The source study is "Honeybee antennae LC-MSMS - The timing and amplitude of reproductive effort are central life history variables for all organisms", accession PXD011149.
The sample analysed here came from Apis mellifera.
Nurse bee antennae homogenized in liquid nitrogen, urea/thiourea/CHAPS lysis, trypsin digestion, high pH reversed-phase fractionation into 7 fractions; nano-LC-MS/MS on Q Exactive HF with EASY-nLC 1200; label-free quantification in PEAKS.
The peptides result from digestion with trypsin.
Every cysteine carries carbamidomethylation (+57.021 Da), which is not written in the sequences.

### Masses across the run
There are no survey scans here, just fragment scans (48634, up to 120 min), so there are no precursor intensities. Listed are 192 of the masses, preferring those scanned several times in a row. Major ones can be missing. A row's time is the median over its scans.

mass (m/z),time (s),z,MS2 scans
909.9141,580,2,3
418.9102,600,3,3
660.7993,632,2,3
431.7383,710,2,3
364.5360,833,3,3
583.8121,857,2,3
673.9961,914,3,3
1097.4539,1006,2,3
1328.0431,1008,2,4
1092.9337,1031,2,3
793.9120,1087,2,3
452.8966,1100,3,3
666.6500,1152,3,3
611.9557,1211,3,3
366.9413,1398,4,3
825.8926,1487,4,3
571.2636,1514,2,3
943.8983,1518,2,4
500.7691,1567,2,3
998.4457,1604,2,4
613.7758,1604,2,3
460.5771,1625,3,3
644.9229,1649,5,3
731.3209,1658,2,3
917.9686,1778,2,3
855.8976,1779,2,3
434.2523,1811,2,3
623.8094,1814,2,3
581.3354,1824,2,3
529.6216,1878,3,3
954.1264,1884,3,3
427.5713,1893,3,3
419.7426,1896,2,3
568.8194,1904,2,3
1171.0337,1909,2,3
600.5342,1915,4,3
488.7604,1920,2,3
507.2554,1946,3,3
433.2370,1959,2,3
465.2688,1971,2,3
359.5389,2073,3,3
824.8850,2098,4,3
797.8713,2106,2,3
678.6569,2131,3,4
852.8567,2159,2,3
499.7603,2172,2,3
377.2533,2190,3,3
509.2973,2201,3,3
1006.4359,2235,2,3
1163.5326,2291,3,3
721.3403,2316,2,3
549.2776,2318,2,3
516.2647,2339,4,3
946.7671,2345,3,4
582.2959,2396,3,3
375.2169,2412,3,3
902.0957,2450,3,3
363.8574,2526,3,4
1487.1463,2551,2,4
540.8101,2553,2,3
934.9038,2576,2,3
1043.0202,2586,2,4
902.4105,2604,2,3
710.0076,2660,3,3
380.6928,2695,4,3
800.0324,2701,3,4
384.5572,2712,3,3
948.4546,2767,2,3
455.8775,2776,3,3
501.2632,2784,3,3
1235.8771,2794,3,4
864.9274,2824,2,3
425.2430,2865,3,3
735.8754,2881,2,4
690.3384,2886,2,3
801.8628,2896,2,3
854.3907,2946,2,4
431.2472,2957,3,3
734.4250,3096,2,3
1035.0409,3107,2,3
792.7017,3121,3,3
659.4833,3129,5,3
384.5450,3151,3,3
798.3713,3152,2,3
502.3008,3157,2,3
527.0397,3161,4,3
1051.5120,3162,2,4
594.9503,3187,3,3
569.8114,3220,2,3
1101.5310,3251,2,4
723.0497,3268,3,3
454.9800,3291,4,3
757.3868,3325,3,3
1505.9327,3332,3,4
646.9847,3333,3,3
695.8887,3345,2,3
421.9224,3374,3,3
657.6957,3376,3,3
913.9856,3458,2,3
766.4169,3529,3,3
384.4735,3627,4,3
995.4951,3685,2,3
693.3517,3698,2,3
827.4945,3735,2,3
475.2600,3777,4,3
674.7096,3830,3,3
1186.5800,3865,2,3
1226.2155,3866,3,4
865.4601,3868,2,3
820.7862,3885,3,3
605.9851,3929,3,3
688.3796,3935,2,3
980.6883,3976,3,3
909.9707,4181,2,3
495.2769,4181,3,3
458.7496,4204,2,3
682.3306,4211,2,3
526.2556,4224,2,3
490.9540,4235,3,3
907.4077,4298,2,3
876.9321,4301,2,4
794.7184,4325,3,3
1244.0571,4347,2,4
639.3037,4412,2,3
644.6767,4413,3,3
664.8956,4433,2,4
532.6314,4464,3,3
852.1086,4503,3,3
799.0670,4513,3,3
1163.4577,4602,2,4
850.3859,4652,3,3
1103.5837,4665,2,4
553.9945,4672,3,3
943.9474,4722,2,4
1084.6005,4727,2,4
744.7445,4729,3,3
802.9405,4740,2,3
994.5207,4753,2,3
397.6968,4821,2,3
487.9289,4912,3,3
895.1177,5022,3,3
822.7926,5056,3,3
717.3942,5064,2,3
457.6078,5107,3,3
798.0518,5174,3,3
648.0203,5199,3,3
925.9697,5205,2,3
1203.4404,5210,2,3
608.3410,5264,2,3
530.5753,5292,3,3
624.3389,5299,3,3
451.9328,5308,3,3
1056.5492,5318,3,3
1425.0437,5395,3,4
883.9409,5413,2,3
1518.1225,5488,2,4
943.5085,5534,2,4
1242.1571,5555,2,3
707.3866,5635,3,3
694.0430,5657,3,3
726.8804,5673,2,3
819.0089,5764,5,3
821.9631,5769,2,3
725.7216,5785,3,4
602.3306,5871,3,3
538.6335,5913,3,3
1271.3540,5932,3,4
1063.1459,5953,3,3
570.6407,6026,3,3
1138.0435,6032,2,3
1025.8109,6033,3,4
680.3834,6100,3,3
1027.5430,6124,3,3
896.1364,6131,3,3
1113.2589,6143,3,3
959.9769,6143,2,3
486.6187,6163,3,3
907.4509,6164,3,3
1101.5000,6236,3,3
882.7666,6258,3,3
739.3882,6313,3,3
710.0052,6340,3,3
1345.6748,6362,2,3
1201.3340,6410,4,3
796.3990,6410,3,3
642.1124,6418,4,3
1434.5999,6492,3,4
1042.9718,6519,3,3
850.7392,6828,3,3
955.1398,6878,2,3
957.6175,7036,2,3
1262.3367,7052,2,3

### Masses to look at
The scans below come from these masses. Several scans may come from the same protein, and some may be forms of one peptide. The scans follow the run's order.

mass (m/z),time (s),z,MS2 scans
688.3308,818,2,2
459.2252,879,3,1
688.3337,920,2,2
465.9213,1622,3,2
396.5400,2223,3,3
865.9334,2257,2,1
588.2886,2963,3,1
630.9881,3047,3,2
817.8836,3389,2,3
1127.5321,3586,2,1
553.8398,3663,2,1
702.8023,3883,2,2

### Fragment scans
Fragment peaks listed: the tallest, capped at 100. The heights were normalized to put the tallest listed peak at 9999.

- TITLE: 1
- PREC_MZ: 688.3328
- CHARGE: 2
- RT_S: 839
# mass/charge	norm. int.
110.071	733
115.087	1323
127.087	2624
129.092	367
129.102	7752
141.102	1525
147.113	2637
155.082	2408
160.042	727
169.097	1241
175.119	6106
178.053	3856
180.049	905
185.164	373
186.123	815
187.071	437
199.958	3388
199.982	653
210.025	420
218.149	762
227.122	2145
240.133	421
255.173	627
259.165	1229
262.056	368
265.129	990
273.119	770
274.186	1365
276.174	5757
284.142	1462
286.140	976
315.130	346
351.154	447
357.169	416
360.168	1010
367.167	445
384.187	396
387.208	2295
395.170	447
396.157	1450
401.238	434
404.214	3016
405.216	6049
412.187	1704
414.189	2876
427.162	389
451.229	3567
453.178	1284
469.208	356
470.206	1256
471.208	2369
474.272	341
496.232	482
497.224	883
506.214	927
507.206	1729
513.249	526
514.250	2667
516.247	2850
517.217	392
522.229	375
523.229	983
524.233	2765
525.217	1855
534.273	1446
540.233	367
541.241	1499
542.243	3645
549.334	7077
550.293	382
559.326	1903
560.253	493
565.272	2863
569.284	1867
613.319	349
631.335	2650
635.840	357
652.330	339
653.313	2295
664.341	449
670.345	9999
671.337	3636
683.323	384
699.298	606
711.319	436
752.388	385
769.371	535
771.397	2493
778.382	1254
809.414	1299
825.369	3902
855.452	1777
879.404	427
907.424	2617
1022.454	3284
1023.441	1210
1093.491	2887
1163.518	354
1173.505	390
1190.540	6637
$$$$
Peak annotations:
175.119: y1 +R
274.186: y2 +V
550.293: y4 +FE
664.341: y5 +N
778.382: y6 +N
907.424: y7 +E
1022.454: y8 +D
1093.491: y9 +A
1190.540: y10 +P
186.123: b2 +GK
1173.505: y10-NH3
169.097: b2-NH3
451.229: b5-H2O
Leading candidate: GKPADENNFEVR
Estimated confidence: confident, 99%
From: Reticulon-like protein (102656074, A0A7M7LMQ9)

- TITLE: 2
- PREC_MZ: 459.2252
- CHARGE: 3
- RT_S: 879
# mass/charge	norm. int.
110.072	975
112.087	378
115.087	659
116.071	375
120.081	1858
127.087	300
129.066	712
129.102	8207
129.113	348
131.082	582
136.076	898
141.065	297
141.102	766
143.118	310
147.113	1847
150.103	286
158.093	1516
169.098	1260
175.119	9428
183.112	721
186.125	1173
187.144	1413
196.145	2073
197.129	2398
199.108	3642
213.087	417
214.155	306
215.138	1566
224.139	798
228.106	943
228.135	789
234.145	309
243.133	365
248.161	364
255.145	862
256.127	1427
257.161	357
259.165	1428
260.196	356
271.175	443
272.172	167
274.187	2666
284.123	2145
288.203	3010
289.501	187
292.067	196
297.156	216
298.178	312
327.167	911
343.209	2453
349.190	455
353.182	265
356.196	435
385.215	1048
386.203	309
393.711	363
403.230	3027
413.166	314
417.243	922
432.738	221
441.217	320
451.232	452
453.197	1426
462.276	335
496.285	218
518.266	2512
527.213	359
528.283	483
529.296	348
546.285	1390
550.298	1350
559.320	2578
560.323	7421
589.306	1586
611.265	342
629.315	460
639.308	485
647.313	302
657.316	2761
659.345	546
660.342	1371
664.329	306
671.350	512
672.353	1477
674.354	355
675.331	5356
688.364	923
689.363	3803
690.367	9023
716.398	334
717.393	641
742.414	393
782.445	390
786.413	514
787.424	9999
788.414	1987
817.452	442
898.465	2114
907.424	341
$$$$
Same neutral mass as scan 1, at another charge. The peaks in common include that scan's b2, y1, y2, y4 and y7.
Peak annotations:
175.119: y1 +R
274.187: y2 +V
403.230: y3 +E
550.298: y4 +F
907.424: y7 +ENN
186.125: b2 +GK
158.093: y1-NH3
257.161: y2-NH3
385.215: y3-H2O
386.203: y3-NH3
647.313: y5-NH3
169.098: b2-NH3
451.232: b5-H2O
112.087: imm(R-NH3)
120.081: imm(F)
129.113: imm(R)
Leading candidate: GKPADENNFEVR
Estimated confidence: confident, 99%
From: Reticulon-like protein (102656074, A0A7M7LMQ9)

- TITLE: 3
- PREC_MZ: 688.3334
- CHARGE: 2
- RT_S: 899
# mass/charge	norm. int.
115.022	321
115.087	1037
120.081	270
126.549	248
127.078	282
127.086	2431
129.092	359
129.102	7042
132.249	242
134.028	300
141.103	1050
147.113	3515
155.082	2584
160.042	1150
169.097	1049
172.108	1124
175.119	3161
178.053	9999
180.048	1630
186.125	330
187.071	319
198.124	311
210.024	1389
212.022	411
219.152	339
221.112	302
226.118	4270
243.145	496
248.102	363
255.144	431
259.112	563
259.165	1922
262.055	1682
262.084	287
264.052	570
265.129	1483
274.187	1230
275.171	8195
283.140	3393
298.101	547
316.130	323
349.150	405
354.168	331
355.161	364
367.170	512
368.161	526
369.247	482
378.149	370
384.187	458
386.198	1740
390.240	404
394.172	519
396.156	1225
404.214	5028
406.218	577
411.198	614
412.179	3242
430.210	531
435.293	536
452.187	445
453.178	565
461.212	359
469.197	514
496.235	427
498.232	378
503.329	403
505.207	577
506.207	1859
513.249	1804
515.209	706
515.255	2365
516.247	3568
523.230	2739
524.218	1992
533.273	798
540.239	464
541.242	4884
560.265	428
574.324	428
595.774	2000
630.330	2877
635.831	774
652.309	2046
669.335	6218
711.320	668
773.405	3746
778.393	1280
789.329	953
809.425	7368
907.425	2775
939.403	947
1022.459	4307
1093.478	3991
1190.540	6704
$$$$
The same precursor as scan 1. The peaks in common include that scan's b2, y1, y2, y6, y7, y8, y9 and y10.
Peak annotations:
175.119: y1 +R
274.187: y2 +V
778.393: y6
907.425: y7 +E
1022.459: y8 +D
1093.478: y9 +A
1190.540: y10 +P
595.774: y10²⁺
186.125: b2 +GK
386.198: y3-NH3
533.273: y4-NH3
169.097: b2-NH3
120.081: imm(F)
Leading candidate: GKPADENNFEVR
Estimated confidence: confident, 99%
From: Reticulon-like protein (102656074, A0A7M7LMQ9)

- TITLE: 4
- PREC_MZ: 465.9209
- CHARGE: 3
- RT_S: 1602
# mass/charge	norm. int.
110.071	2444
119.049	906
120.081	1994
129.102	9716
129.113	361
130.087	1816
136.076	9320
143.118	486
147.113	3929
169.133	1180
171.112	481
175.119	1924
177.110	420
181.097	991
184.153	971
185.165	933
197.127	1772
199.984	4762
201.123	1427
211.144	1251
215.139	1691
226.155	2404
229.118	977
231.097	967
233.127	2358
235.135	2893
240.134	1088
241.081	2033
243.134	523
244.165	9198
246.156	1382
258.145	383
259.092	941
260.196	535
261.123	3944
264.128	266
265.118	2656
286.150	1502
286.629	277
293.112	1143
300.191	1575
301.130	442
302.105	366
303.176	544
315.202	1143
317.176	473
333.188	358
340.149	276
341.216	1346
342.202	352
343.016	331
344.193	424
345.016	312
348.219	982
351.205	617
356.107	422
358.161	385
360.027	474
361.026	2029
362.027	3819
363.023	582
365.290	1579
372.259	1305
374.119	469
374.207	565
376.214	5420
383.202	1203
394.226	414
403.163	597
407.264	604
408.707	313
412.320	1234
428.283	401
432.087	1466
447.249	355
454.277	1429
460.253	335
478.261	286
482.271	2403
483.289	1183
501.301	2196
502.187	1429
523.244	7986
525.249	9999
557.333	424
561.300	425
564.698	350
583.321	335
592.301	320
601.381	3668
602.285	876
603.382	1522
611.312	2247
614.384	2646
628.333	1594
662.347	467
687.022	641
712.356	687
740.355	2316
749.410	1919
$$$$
Peak annotations:
147.113: y1 +K
244.165: y2 +P
315.202: y3 +A
428.283: y4 +I
557.333: y5 +E
286.150: b2 +RE
383.202: b3 +P
482.271: b4 +V
611.312: b5 +E
740.355: b6 +E
129.102: y1-H2O
130.087: y1-NH3
226.155: y2-H2O
233.127: b4-NH3²⁺
129.113: a1
454.277: a4
583.321: a5
712.356: a6
Leading candidate: REPVEEVEIAPK
Estimated confidence: confident, 99%
From: Reticulon-like protein (102656074, A0A7M7LMQ9)

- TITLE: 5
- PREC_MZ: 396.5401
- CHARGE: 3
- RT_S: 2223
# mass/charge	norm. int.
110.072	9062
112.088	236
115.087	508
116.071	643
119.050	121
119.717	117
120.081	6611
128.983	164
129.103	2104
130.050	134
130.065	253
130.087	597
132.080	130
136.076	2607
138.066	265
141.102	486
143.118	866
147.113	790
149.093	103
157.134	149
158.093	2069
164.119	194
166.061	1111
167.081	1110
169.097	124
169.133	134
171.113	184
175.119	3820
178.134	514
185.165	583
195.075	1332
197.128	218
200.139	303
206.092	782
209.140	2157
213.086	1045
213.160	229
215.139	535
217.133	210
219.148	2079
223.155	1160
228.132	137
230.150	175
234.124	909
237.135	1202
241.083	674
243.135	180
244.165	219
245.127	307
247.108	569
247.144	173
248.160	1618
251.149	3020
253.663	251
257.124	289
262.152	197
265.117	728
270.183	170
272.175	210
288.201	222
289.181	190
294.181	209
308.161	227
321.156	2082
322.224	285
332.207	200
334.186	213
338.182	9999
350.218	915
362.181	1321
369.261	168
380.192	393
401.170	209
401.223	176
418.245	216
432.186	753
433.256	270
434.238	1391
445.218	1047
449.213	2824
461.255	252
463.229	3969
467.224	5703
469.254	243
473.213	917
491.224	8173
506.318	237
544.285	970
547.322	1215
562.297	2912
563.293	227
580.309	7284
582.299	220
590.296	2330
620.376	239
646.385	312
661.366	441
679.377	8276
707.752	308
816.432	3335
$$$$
Peak annotations:
175.119: y1 +R
338.182: y2 +Y
467.224: y3 +E
580.309: y4 +L
679.377: y5 +V
816.432: y6 +H
158.093: y1-NH3
321.156: y2-NH3
449.213: y3-H2O
562.297: y4-H2O
661.366: y5-H2O
241.083: b2-H2O
491.224: b4-H2O
590.296: b5-H2O
185.165: internal-VL-CO
209.140: internal-HV-CO
213.160: internal-VL
215.139: internal-EL-CO
223.155: internal-LH-CO
237.135: internal-HV
243.135: internal-EL
251.149: internal-LH
350.218: internal-LHV
362.181: internal-ELH-H2O
380.192: internal-ELH
110.072: imm(H)
112.088: imm(R-NH3)
136.076: imm(Y)
Leading candidate: EELHVLEYR
Estimated confidence: confident, 99%
From: Multiple inositol polyphosphate phosphatase 1 (LOC100577002, A0A7M7GS32)

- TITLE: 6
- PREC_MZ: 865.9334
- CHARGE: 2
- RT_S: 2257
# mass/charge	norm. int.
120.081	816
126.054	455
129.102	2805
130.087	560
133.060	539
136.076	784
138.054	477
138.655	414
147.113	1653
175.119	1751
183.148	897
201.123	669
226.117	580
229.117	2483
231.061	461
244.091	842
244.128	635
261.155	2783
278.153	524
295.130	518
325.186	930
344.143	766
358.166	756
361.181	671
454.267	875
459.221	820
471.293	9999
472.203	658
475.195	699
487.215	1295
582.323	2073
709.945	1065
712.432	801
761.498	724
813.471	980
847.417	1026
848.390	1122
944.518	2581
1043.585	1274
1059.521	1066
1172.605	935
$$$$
Peak annotations:
147.113: y1 +K
261.155: y2 +N
471.293: y4 +PI
712.432: y6 +IQ
813.471: y7 +T
944.518: y8 +M
1043.585: y9 +V
229.117: b2 +ID
344.143: b3 +D
472.203: b4 +Q
129.102: y1-H2O
130.087: y1-NH3
244.128: y2-NH3
454.267: y4-NH3
582.323: y5-NH3
201.123: a2
226.117: internal-QP
231.061: internal-DD
244.091: internal-DQ
325.186: internal-PIN
Leading candidate: IDDQSEVMTIQPINK
Estimated confidence: confident, 99%
From: Reticulon-like protein (102656074, A0A7M7LMQ9)

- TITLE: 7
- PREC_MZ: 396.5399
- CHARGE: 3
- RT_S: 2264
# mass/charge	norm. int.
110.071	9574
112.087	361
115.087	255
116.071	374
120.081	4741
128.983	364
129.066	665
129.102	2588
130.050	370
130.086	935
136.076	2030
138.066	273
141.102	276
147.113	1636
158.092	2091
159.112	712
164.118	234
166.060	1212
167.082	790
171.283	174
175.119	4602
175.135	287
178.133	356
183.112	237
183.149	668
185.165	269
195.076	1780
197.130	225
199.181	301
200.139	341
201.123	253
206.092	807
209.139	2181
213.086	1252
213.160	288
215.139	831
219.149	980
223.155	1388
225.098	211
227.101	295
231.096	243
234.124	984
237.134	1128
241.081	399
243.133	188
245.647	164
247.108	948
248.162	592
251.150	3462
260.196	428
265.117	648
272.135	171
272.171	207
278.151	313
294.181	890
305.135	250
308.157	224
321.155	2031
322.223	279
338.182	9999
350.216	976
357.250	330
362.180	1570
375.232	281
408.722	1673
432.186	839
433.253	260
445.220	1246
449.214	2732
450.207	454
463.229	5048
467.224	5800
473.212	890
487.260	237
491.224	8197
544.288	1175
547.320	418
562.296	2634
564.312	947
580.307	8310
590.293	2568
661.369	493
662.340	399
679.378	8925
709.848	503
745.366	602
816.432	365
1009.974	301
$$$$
The same precursor as scan 5. Shared peaks include scan 5's y1, y2, y3, y4, y5 and y6.
Peak annotations:
175.119: y1 +R
338.182: y2 +Y
467.224: y3 +E
580.307: y4 +L
679.378: y5 +V
816.432: y6 +H
408.722: y6²⁺
158.092: y1-NH3
321.155: y2-NH3
449.214: y3-H2O
562.296: y4-H2O
661.369: y5-H2O
241.081: b2-H2O
491.224: b4-H2O
590.293: b5-H2O
231.096: a2
185.165: internal-VL-CO
209.139: internal-HV-CO
213.160: internal-VL
215.139: internal-EL-CO
223.155: internal-LH-CO
237.134: internal-HV
243.133: internal-EL
251.150: internal-LH
350.216: internal-LHV
110.071: imm(H)
112.087: imm(R-NH3)
136.076: imm(Y)
Leading candidate: EELHVLEYR
Estimated confidence: confident, 99%
From: Multiple inositol polyphosphate phosphatase 1 (LOC100577002, A0A7M7GS32)

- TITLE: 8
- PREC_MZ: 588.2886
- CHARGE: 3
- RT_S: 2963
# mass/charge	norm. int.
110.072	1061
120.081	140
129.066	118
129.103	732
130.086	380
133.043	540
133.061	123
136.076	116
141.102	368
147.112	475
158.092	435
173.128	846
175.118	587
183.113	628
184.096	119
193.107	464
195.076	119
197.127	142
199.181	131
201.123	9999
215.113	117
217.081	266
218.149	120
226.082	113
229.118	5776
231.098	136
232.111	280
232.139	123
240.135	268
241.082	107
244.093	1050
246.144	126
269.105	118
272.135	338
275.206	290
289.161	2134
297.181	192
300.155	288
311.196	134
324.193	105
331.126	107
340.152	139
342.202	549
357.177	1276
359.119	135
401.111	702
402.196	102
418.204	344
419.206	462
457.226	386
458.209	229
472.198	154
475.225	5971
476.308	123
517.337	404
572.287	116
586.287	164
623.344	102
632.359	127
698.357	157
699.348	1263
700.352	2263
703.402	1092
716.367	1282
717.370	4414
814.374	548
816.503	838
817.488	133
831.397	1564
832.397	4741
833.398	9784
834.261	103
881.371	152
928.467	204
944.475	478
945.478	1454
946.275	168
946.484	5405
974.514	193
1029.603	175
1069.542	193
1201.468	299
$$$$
Peak annotations:
147.112: y1 +K
275.206: y2 +K
517.337: y4 +IE
632.359: y5 +D
703.402: y6 +A
816.503: y7 +L
1029.603: y9 +NV
623.344: y11²⁺ +SE
129.103: y1-H2O
130.086: y1-NH3
241.082: b2-H2O
401.111: b3-H2O
231.098: a2
133.043: imm(C(cam))
Leading candidate: EECVSENVLADIEKK
Estimated confidence: probable, 90%
From: Reticulon-like protein (102656074, A0A7M7LMQ9)
Probably co-isolated: DLLDQIGEGGR, 2+, precursor 586.80. Ions: y1 175.118, b2 229.118, y3 289.161, b3 342.202, y4 418.204, y5 475.225, y8 831.397

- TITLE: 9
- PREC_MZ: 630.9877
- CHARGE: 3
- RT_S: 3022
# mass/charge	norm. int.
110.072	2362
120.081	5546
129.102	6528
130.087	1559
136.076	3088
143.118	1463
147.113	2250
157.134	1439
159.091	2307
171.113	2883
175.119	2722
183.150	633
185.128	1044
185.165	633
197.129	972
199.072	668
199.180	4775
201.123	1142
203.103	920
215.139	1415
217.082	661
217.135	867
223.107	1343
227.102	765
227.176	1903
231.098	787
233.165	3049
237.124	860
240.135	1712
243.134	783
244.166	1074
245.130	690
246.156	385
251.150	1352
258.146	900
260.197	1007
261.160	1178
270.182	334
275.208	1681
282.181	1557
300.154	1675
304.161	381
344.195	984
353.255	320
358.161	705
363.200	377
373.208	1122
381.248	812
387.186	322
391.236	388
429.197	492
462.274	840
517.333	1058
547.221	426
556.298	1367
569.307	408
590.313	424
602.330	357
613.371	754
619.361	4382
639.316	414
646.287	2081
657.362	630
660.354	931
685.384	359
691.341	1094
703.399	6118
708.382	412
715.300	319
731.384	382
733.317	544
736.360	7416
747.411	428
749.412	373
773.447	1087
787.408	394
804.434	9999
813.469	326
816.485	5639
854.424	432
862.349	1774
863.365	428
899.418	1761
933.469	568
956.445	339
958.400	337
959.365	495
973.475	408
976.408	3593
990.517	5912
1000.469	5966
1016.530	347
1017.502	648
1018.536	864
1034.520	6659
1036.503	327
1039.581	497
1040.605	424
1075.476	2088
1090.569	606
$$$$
Relative to scan 8, this peptide measures about 128.10 Da heavier. Recurring here: that scan's y1, y2, y4, y6 and y7.
Peak annotations:
147.113: y1 +K
275.208: y2 +K
517.333: y4 +IE
703.399: y6 +AD
816.485: y7 +L
258.146: b2 +KE
387.186: b3 +E
547.221: b4 +C
646.287: b5 +V
733.317: b6 +S
862.349: b7 +E
976.408: b8 +N
1075.476: b9 +V
129.102: y1-H2O
130.087: y1-NH3
685.384: y6-H2O
240.135: b2-H2O
715.300: b6-H2O
358.161: b6-H2O²⁺
958.400: b8-H2O
959.365: b8-NH3
300.154: internal-LAD
429.197: internal-ADIE
Leading candidate: KEECVSENVLADIEKK
Estimated confidence: confident, 99%
From: Reticulon-like protein (102656074, A0A7M7LMQ9)
Probably co-isolated: LITELNDAMLK, 2+, precursor 630.85. Ions: b2 227.176, y2 260.197, y3 391.236, y4 462.274, y6 691.341, y7 804.434, y8 933.469, y9 1034.520

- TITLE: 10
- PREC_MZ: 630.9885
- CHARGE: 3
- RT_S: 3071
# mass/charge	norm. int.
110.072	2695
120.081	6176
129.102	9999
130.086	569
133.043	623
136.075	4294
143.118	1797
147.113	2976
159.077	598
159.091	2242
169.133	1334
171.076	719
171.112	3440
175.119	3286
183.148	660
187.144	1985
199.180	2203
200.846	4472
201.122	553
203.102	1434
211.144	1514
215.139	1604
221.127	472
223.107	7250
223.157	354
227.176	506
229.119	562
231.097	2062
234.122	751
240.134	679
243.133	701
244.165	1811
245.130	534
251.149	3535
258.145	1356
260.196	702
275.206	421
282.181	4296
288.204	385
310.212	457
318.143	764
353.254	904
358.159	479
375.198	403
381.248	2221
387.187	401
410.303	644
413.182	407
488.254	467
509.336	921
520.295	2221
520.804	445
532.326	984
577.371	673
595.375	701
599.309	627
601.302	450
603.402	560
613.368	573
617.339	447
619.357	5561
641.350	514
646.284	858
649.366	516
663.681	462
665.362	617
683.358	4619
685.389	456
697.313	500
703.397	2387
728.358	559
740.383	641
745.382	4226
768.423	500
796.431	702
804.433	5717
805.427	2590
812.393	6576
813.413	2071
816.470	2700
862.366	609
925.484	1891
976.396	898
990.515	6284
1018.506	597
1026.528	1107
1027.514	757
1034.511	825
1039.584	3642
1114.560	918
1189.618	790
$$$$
Same precursor as scan 9. The peaks in common include that scan's b3, b5, b7, b8, y1, y2, y6 and y7.
Peak annotations:
147.113: y1 +K
275.206: y2 +K
703.397: y6
816.470: y7 +L
258.145: b2 +KE
387.187: b3 +E
646.284: b5 +CV
862.366: b7 +SE
976.396: b8 +N
129.102: y1-H2O
130.086: y1-NH3
685.389: y6-H2O
240.134: b2-H2O
358.159: b6-H2O²⁺
133.043: imm(C(cam))
Leading candidate: KEECVSENVLADIEKK
Estimated confidence: probable, 90%
From: Reticulon-like protein (102656074, A0A7M7LMQ9)

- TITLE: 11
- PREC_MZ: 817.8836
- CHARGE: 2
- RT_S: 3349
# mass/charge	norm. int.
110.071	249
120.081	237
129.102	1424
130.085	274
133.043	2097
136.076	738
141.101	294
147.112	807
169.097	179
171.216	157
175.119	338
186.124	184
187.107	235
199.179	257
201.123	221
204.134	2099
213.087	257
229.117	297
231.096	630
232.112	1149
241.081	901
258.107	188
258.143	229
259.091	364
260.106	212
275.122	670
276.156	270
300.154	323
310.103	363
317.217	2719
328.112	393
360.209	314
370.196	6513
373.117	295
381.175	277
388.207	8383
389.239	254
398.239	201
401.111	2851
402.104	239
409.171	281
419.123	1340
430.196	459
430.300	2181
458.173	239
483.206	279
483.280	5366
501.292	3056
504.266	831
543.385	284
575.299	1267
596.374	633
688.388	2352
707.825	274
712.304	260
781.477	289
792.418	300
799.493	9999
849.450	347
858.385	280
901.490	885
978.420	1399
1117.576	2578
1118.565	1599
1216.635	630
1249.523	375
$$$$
Relative to scan 8, the neutral mass is about 128.09 Da lighter. Shared peaks include that scan's y1. Shifted by that mass: scan 8's y4 to 389.239 (y3 here), y5 to 504.266 (y4 here), y6 to 575.299 (y5 here).
Peak annotations:
147.112: y1 +K
276.156: y2 +E
389.239: y3 +I
504.266: y4 +D
575.299: y5 +A
688.388: y6 +L
901.490: y8 +NV
1117.576: y10 +SE
1216.635: y11 +V
259.091: b2 +EE
419.123: b3 +C
129.102: y1-H2O
130.085: y1-NH3
258.143: y2-H2O
241.081: b2-H2O
401.111: b3-H2O
231.096: a2
300.154: internal-LAD
398.239: internal-NVLA
430.196: internal-VSEN
133.043: imm(C(cam))
Leading candidate: EECVSENVLADIEK
Estimated confidence: confident, 99%
From: Reticulon-like protein (102656074, A0A7M7LMQ9)

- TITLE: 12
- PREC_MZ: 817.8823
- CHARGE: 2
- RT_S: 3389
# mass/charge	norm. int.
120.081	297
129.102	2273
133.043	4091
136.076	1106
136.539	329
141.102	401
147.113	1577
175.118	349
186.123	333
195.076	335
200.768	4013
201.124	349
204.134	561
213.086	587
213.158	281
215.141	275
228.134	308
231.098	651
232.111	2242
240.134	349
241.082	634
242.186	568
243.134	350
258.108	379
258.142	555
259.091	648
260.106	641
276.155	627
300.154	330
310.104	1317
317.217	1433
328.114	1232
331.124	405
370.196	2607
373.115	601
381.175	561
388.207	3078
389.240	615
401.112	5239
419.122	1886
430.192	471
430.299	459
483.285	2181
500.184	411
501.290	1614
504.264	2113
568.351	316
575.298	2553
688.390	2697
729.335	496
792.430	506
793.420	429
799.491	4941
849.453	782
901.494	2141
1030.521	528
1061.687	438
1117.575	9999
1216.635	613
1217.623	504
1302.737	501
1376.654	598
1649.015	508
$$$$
Same precursor as scan 11. The peaks in common include scan 11's y2, y3, y4, y5, y6, y8, y10 and y11.
Peak annotations:
147.113: y1 +K
276.155: y2 +E
389.240: y3 +I
504.264: y4 +D
575.298: y5 +A
688.390: y6 +L
901.494: y8 +NV
1117.575: y10 +SE
1216.635: y11 +V
1376.654: y12 +C
259.091: b2 +EE
419.122: b3 +C
129.102: y1-H2O
258.142: y2-H2O
241.082: b2-H2O
401.112: b3-H2O
500.184: b4-H2O
231.098: a2
213.158: internal-VL
232.111: internal-CV-CO
243.134: internal-IE
260.106: internal-CV
300.154: internal-LAD
331.124: internal-SEN
430.192: internal-VSEN
133.043: imm(C(cam))
Leading candidate: EECVSENVLADIEK
Estimated confidence: confident, 99%
From: Reticulon-like protein (102656074, A0A7M7LMQ9)

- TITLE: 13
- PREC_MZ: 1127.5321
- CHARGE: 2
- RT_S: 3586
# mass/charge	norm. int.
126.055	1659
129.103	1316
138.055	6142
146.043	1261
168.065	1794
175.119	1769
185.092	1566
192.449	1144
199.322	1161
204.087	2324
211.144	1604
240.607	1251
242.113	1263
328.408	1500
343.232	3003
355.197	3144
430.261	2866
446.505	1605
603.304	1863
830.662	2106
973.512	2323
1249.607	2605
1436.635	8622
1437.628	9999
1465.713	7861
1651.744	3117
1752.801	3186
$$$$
Peak annotations:
343.232: y3 +PVK
430.261: y4 +S
973.512: y9
1249.607: y11 +FE
1465.713: y13 +SE
1651.744: y15 +GE
1752.801: y16 +T
603.304: b6
129.103: y1-H2O
355.197: b4-H2O
Leading candidate: ISATETGESEFESEVEVSPVK
Estimated confidence: probable, 90%
From: Reticulon-like protein (102656074, A0A7M7LMQ9)

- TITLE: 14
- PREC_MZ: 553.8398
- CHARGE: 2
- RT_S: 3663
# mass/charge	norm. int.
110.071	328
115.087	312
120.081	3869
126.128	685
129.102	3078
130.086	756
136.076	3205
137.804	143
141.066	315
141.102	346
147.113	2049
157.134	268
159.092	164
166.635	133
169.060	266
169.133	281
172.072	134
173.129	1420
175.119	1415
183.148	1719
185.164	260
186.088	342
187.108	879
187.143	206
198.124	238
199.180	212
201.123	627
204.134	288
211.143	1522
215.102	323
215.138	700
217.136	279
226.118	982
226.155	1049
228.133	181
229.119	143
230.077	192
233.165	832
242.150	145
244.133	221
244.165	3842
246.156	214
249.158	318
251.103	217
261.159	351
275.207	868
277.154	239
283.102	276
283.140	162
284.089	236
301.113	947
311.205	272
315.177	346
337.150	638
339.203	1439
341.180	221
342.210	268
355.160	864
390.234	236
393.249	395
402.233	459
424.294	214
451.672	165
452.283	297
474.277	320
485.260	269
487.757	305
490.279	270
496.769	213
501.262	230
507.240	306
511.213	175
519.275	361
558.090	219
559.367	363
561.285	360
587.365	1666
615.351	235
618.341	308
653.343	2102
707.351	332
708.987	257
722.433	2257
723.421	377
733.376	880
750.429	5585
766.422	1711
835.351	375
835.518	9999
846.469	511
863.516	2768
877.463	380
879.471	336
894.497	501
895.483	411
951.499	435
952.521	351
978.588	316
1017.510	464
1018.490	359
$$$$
Peak annotations:
147.113: y1 +K
244.165: y2 +P
474.277: b4
587.365: b5 +L
750.429: b6 +Y
863.516: b7 +I
129.102: y1-H2O
130.086: y1-NH3
226.155: y2-H2O
559.367: a5
722.433: a6
835.518: a7
120.081: imm(F)
136.076: imm(Y)
Leading candidate: RLGFLYIPK
Estimated confidence: likely, 70%
Also possible: something unlisted [unlikely, 30%]
From: Multiple inositol polyphosphate phosphatase 1 (LOC100577002, A0A7M7GS32), if the peptide is right

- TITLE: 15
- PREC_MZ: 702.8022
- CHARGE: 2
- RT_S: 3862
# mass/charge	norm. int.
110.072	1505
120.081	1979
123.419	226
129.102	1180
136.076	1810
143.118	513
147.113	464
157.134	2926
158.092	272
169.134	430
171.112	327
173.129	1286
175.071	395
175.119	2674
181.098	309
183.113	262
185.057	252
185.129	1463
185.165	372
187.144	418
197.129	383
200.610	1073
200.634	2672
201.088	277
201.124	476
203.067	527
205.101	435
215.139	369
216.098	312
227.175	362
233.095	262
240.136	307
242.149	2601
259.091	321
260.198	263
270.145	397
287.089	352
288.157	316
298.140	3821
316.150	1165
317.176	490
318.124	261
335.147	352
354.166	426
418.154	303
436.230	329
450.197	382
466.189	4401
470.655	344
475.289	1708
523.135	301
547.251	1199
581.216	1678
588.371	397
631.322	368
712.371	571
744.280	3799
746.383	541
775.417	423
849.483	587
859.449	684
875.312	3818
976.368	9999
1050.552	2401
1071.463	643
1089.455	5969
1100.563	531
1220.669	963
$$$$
Peak annotations:
175.119: y1 +R
335.147: y2 +C
466.189: y3 +M
581.216: y4 +D
744.280: y5 +Y
875.312: y6 +M
976.368: y7 +T
1089.455: y8 +L
203.067: b2 +DS
316.150: b3 +I
158.092: y1-NH3
318.124: y2-NH3
185.057: b2-H2O
298.140: b3-H2O
175.071: a2
288.157: a3
173.129: internal-SI-CO
183.113: internal-SI-H2O
187.144: internal-LT-CO
197.129: internal-LT-H2O
201.124: internal-SI
205.101: internal-TM-CO
215.139: internal-LT
227.175: internal-IL
233.095: internal-TM
136.076: imm(Y)
Leading candidate: DSILTMYDMCR
Estimated confidence: confident, 99%
From: Multiple inositol polyphosphate phosphatase 1 (LOC100577002, A0A7M7GS32)

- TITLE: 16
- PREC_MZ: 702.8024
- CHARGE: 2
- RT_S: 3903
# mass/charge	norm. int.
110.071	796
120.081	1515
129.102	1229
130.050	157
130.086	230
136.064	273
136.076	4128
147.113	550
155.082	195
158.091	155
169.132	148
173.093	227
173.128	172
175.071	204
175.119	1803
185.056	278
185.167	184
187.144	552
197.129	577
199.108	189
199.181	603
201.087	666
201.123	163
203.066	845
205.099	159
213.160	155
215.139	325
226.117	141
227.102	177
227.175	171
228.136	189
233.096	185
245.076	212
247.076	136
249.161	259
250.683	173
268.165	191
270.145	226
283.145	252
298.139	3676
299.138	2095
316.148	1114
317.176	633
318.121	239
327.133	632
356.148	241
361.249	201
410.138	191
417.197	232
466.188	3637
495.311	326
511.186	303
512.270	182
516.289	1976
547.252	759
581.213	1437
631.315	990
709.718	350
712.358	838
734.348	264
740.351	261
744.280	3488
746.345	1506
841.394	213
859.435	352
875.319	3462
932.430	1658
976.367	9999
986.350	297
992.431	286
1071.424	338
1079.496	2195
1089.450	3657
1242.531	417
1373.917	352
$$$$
Same precursor as scan 15. Shared peaks include scan 15's b3, y1, y3, y4, y5, y6, y7 and y8.
Peak annotations:
175.119: y1 +R
466.188: y3 +MC
581.213: y4 +D
744.280: y5 +Y
875.319: y6 +M
976.367: y7 +T
1089.450: y8 +L
203.066: b2 +DS
316.148: b3 +I
158.091: y1-NH3
318.121: y2-NH3
185.056: b2-H2O
298.139: b3-H2O
512.270: b5-H2O
175.071: a2
173.128: internal-SI-CO
187.144: internal-LT-CO
197.129: internal-LT-H2O
199.181: internal-IL-CO
201.123: internal-SI
205.099: internal-TM-CO
215.139: internal-LT
227.175: internal-IL
233.096: internal-TM
247.076: internal-DM
410.138: internal-MYD
511.186: internal-TMYD
136.076: imm(Y)
Leading candidate: DSILTMYDMCR
Estimated confidence: confident, 99%
From: Multiple inositol polyphosphate phosphatase 1 (LOC100577002, A0A7M7GS32)

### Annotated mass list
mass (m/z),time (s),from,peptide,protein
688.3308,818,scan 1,GKPADENNFEVR,Reticulon-like protein (A0A7M7LMQ9)
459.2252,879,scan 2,GKPADENNFEVR,Reticulon-like protein (A0A7M7LMQ9)
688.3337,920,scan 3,GKPADENNFEVR,Reticulon-like protein (A0A7M7LMQ9)
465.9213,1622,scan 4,REPVEEVEIAPK,Reticulon-like protein (A0A7M7LMQ9)
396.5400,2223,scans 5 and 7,EELHVLEYR,Multiple inositol polyphosphate phosphatase 1 (A0A7M7GS32)
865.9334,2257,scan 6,IDDQSEVMTIQPINK,Reticulon-like protein (A0A7M7LMQ9)
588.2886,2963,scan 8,EECVSENVLADIEKK,Reticulon-like protein (A0A7M7LMQ9)
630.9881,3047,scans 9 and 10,KEECVSENVLADIEKK,Reticulon-like protein (A0A7M7LMQ9)
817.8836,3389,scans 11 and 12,EECVSENVLADIEK,Reticulon-like protein (A0A7M7LMQ9)
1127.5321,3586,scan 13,ISATETGESEFESEVEVSPVK,Reticulon-like protein (A0A7M7LMQ9)
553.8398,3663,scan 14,RLGFLYIPK (uncertain),"Multiple inositol polyphosphate phosphatase 1 (A0A7M7GS32), if the peptide is right"
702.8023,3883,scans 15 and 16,DSILTMYDMCR,Multiple inositol polyphosphate phosphatase 1 (A0A7M7GS32)

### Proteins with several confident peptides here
- Scans 1, 2, 3, 4, 6, 8, 9, 10, 11, 12 and 13: 7 peptides of Reticulon-like protein (102656074, A0A7M7LMQ9). These scans cover residues 82-93, 104-118, 174-189, 192-212 and 223-234 of its 445 residues.
- Scans 5, 7, 15 and 16: 2 peptides of Multiple inositol polyphosphate phosphatase 1 (LOC100577002, A0A7M7GS32). These scans cover residues 248-258 and 278-286 of its 466 residues. Scan 14 may belong here too.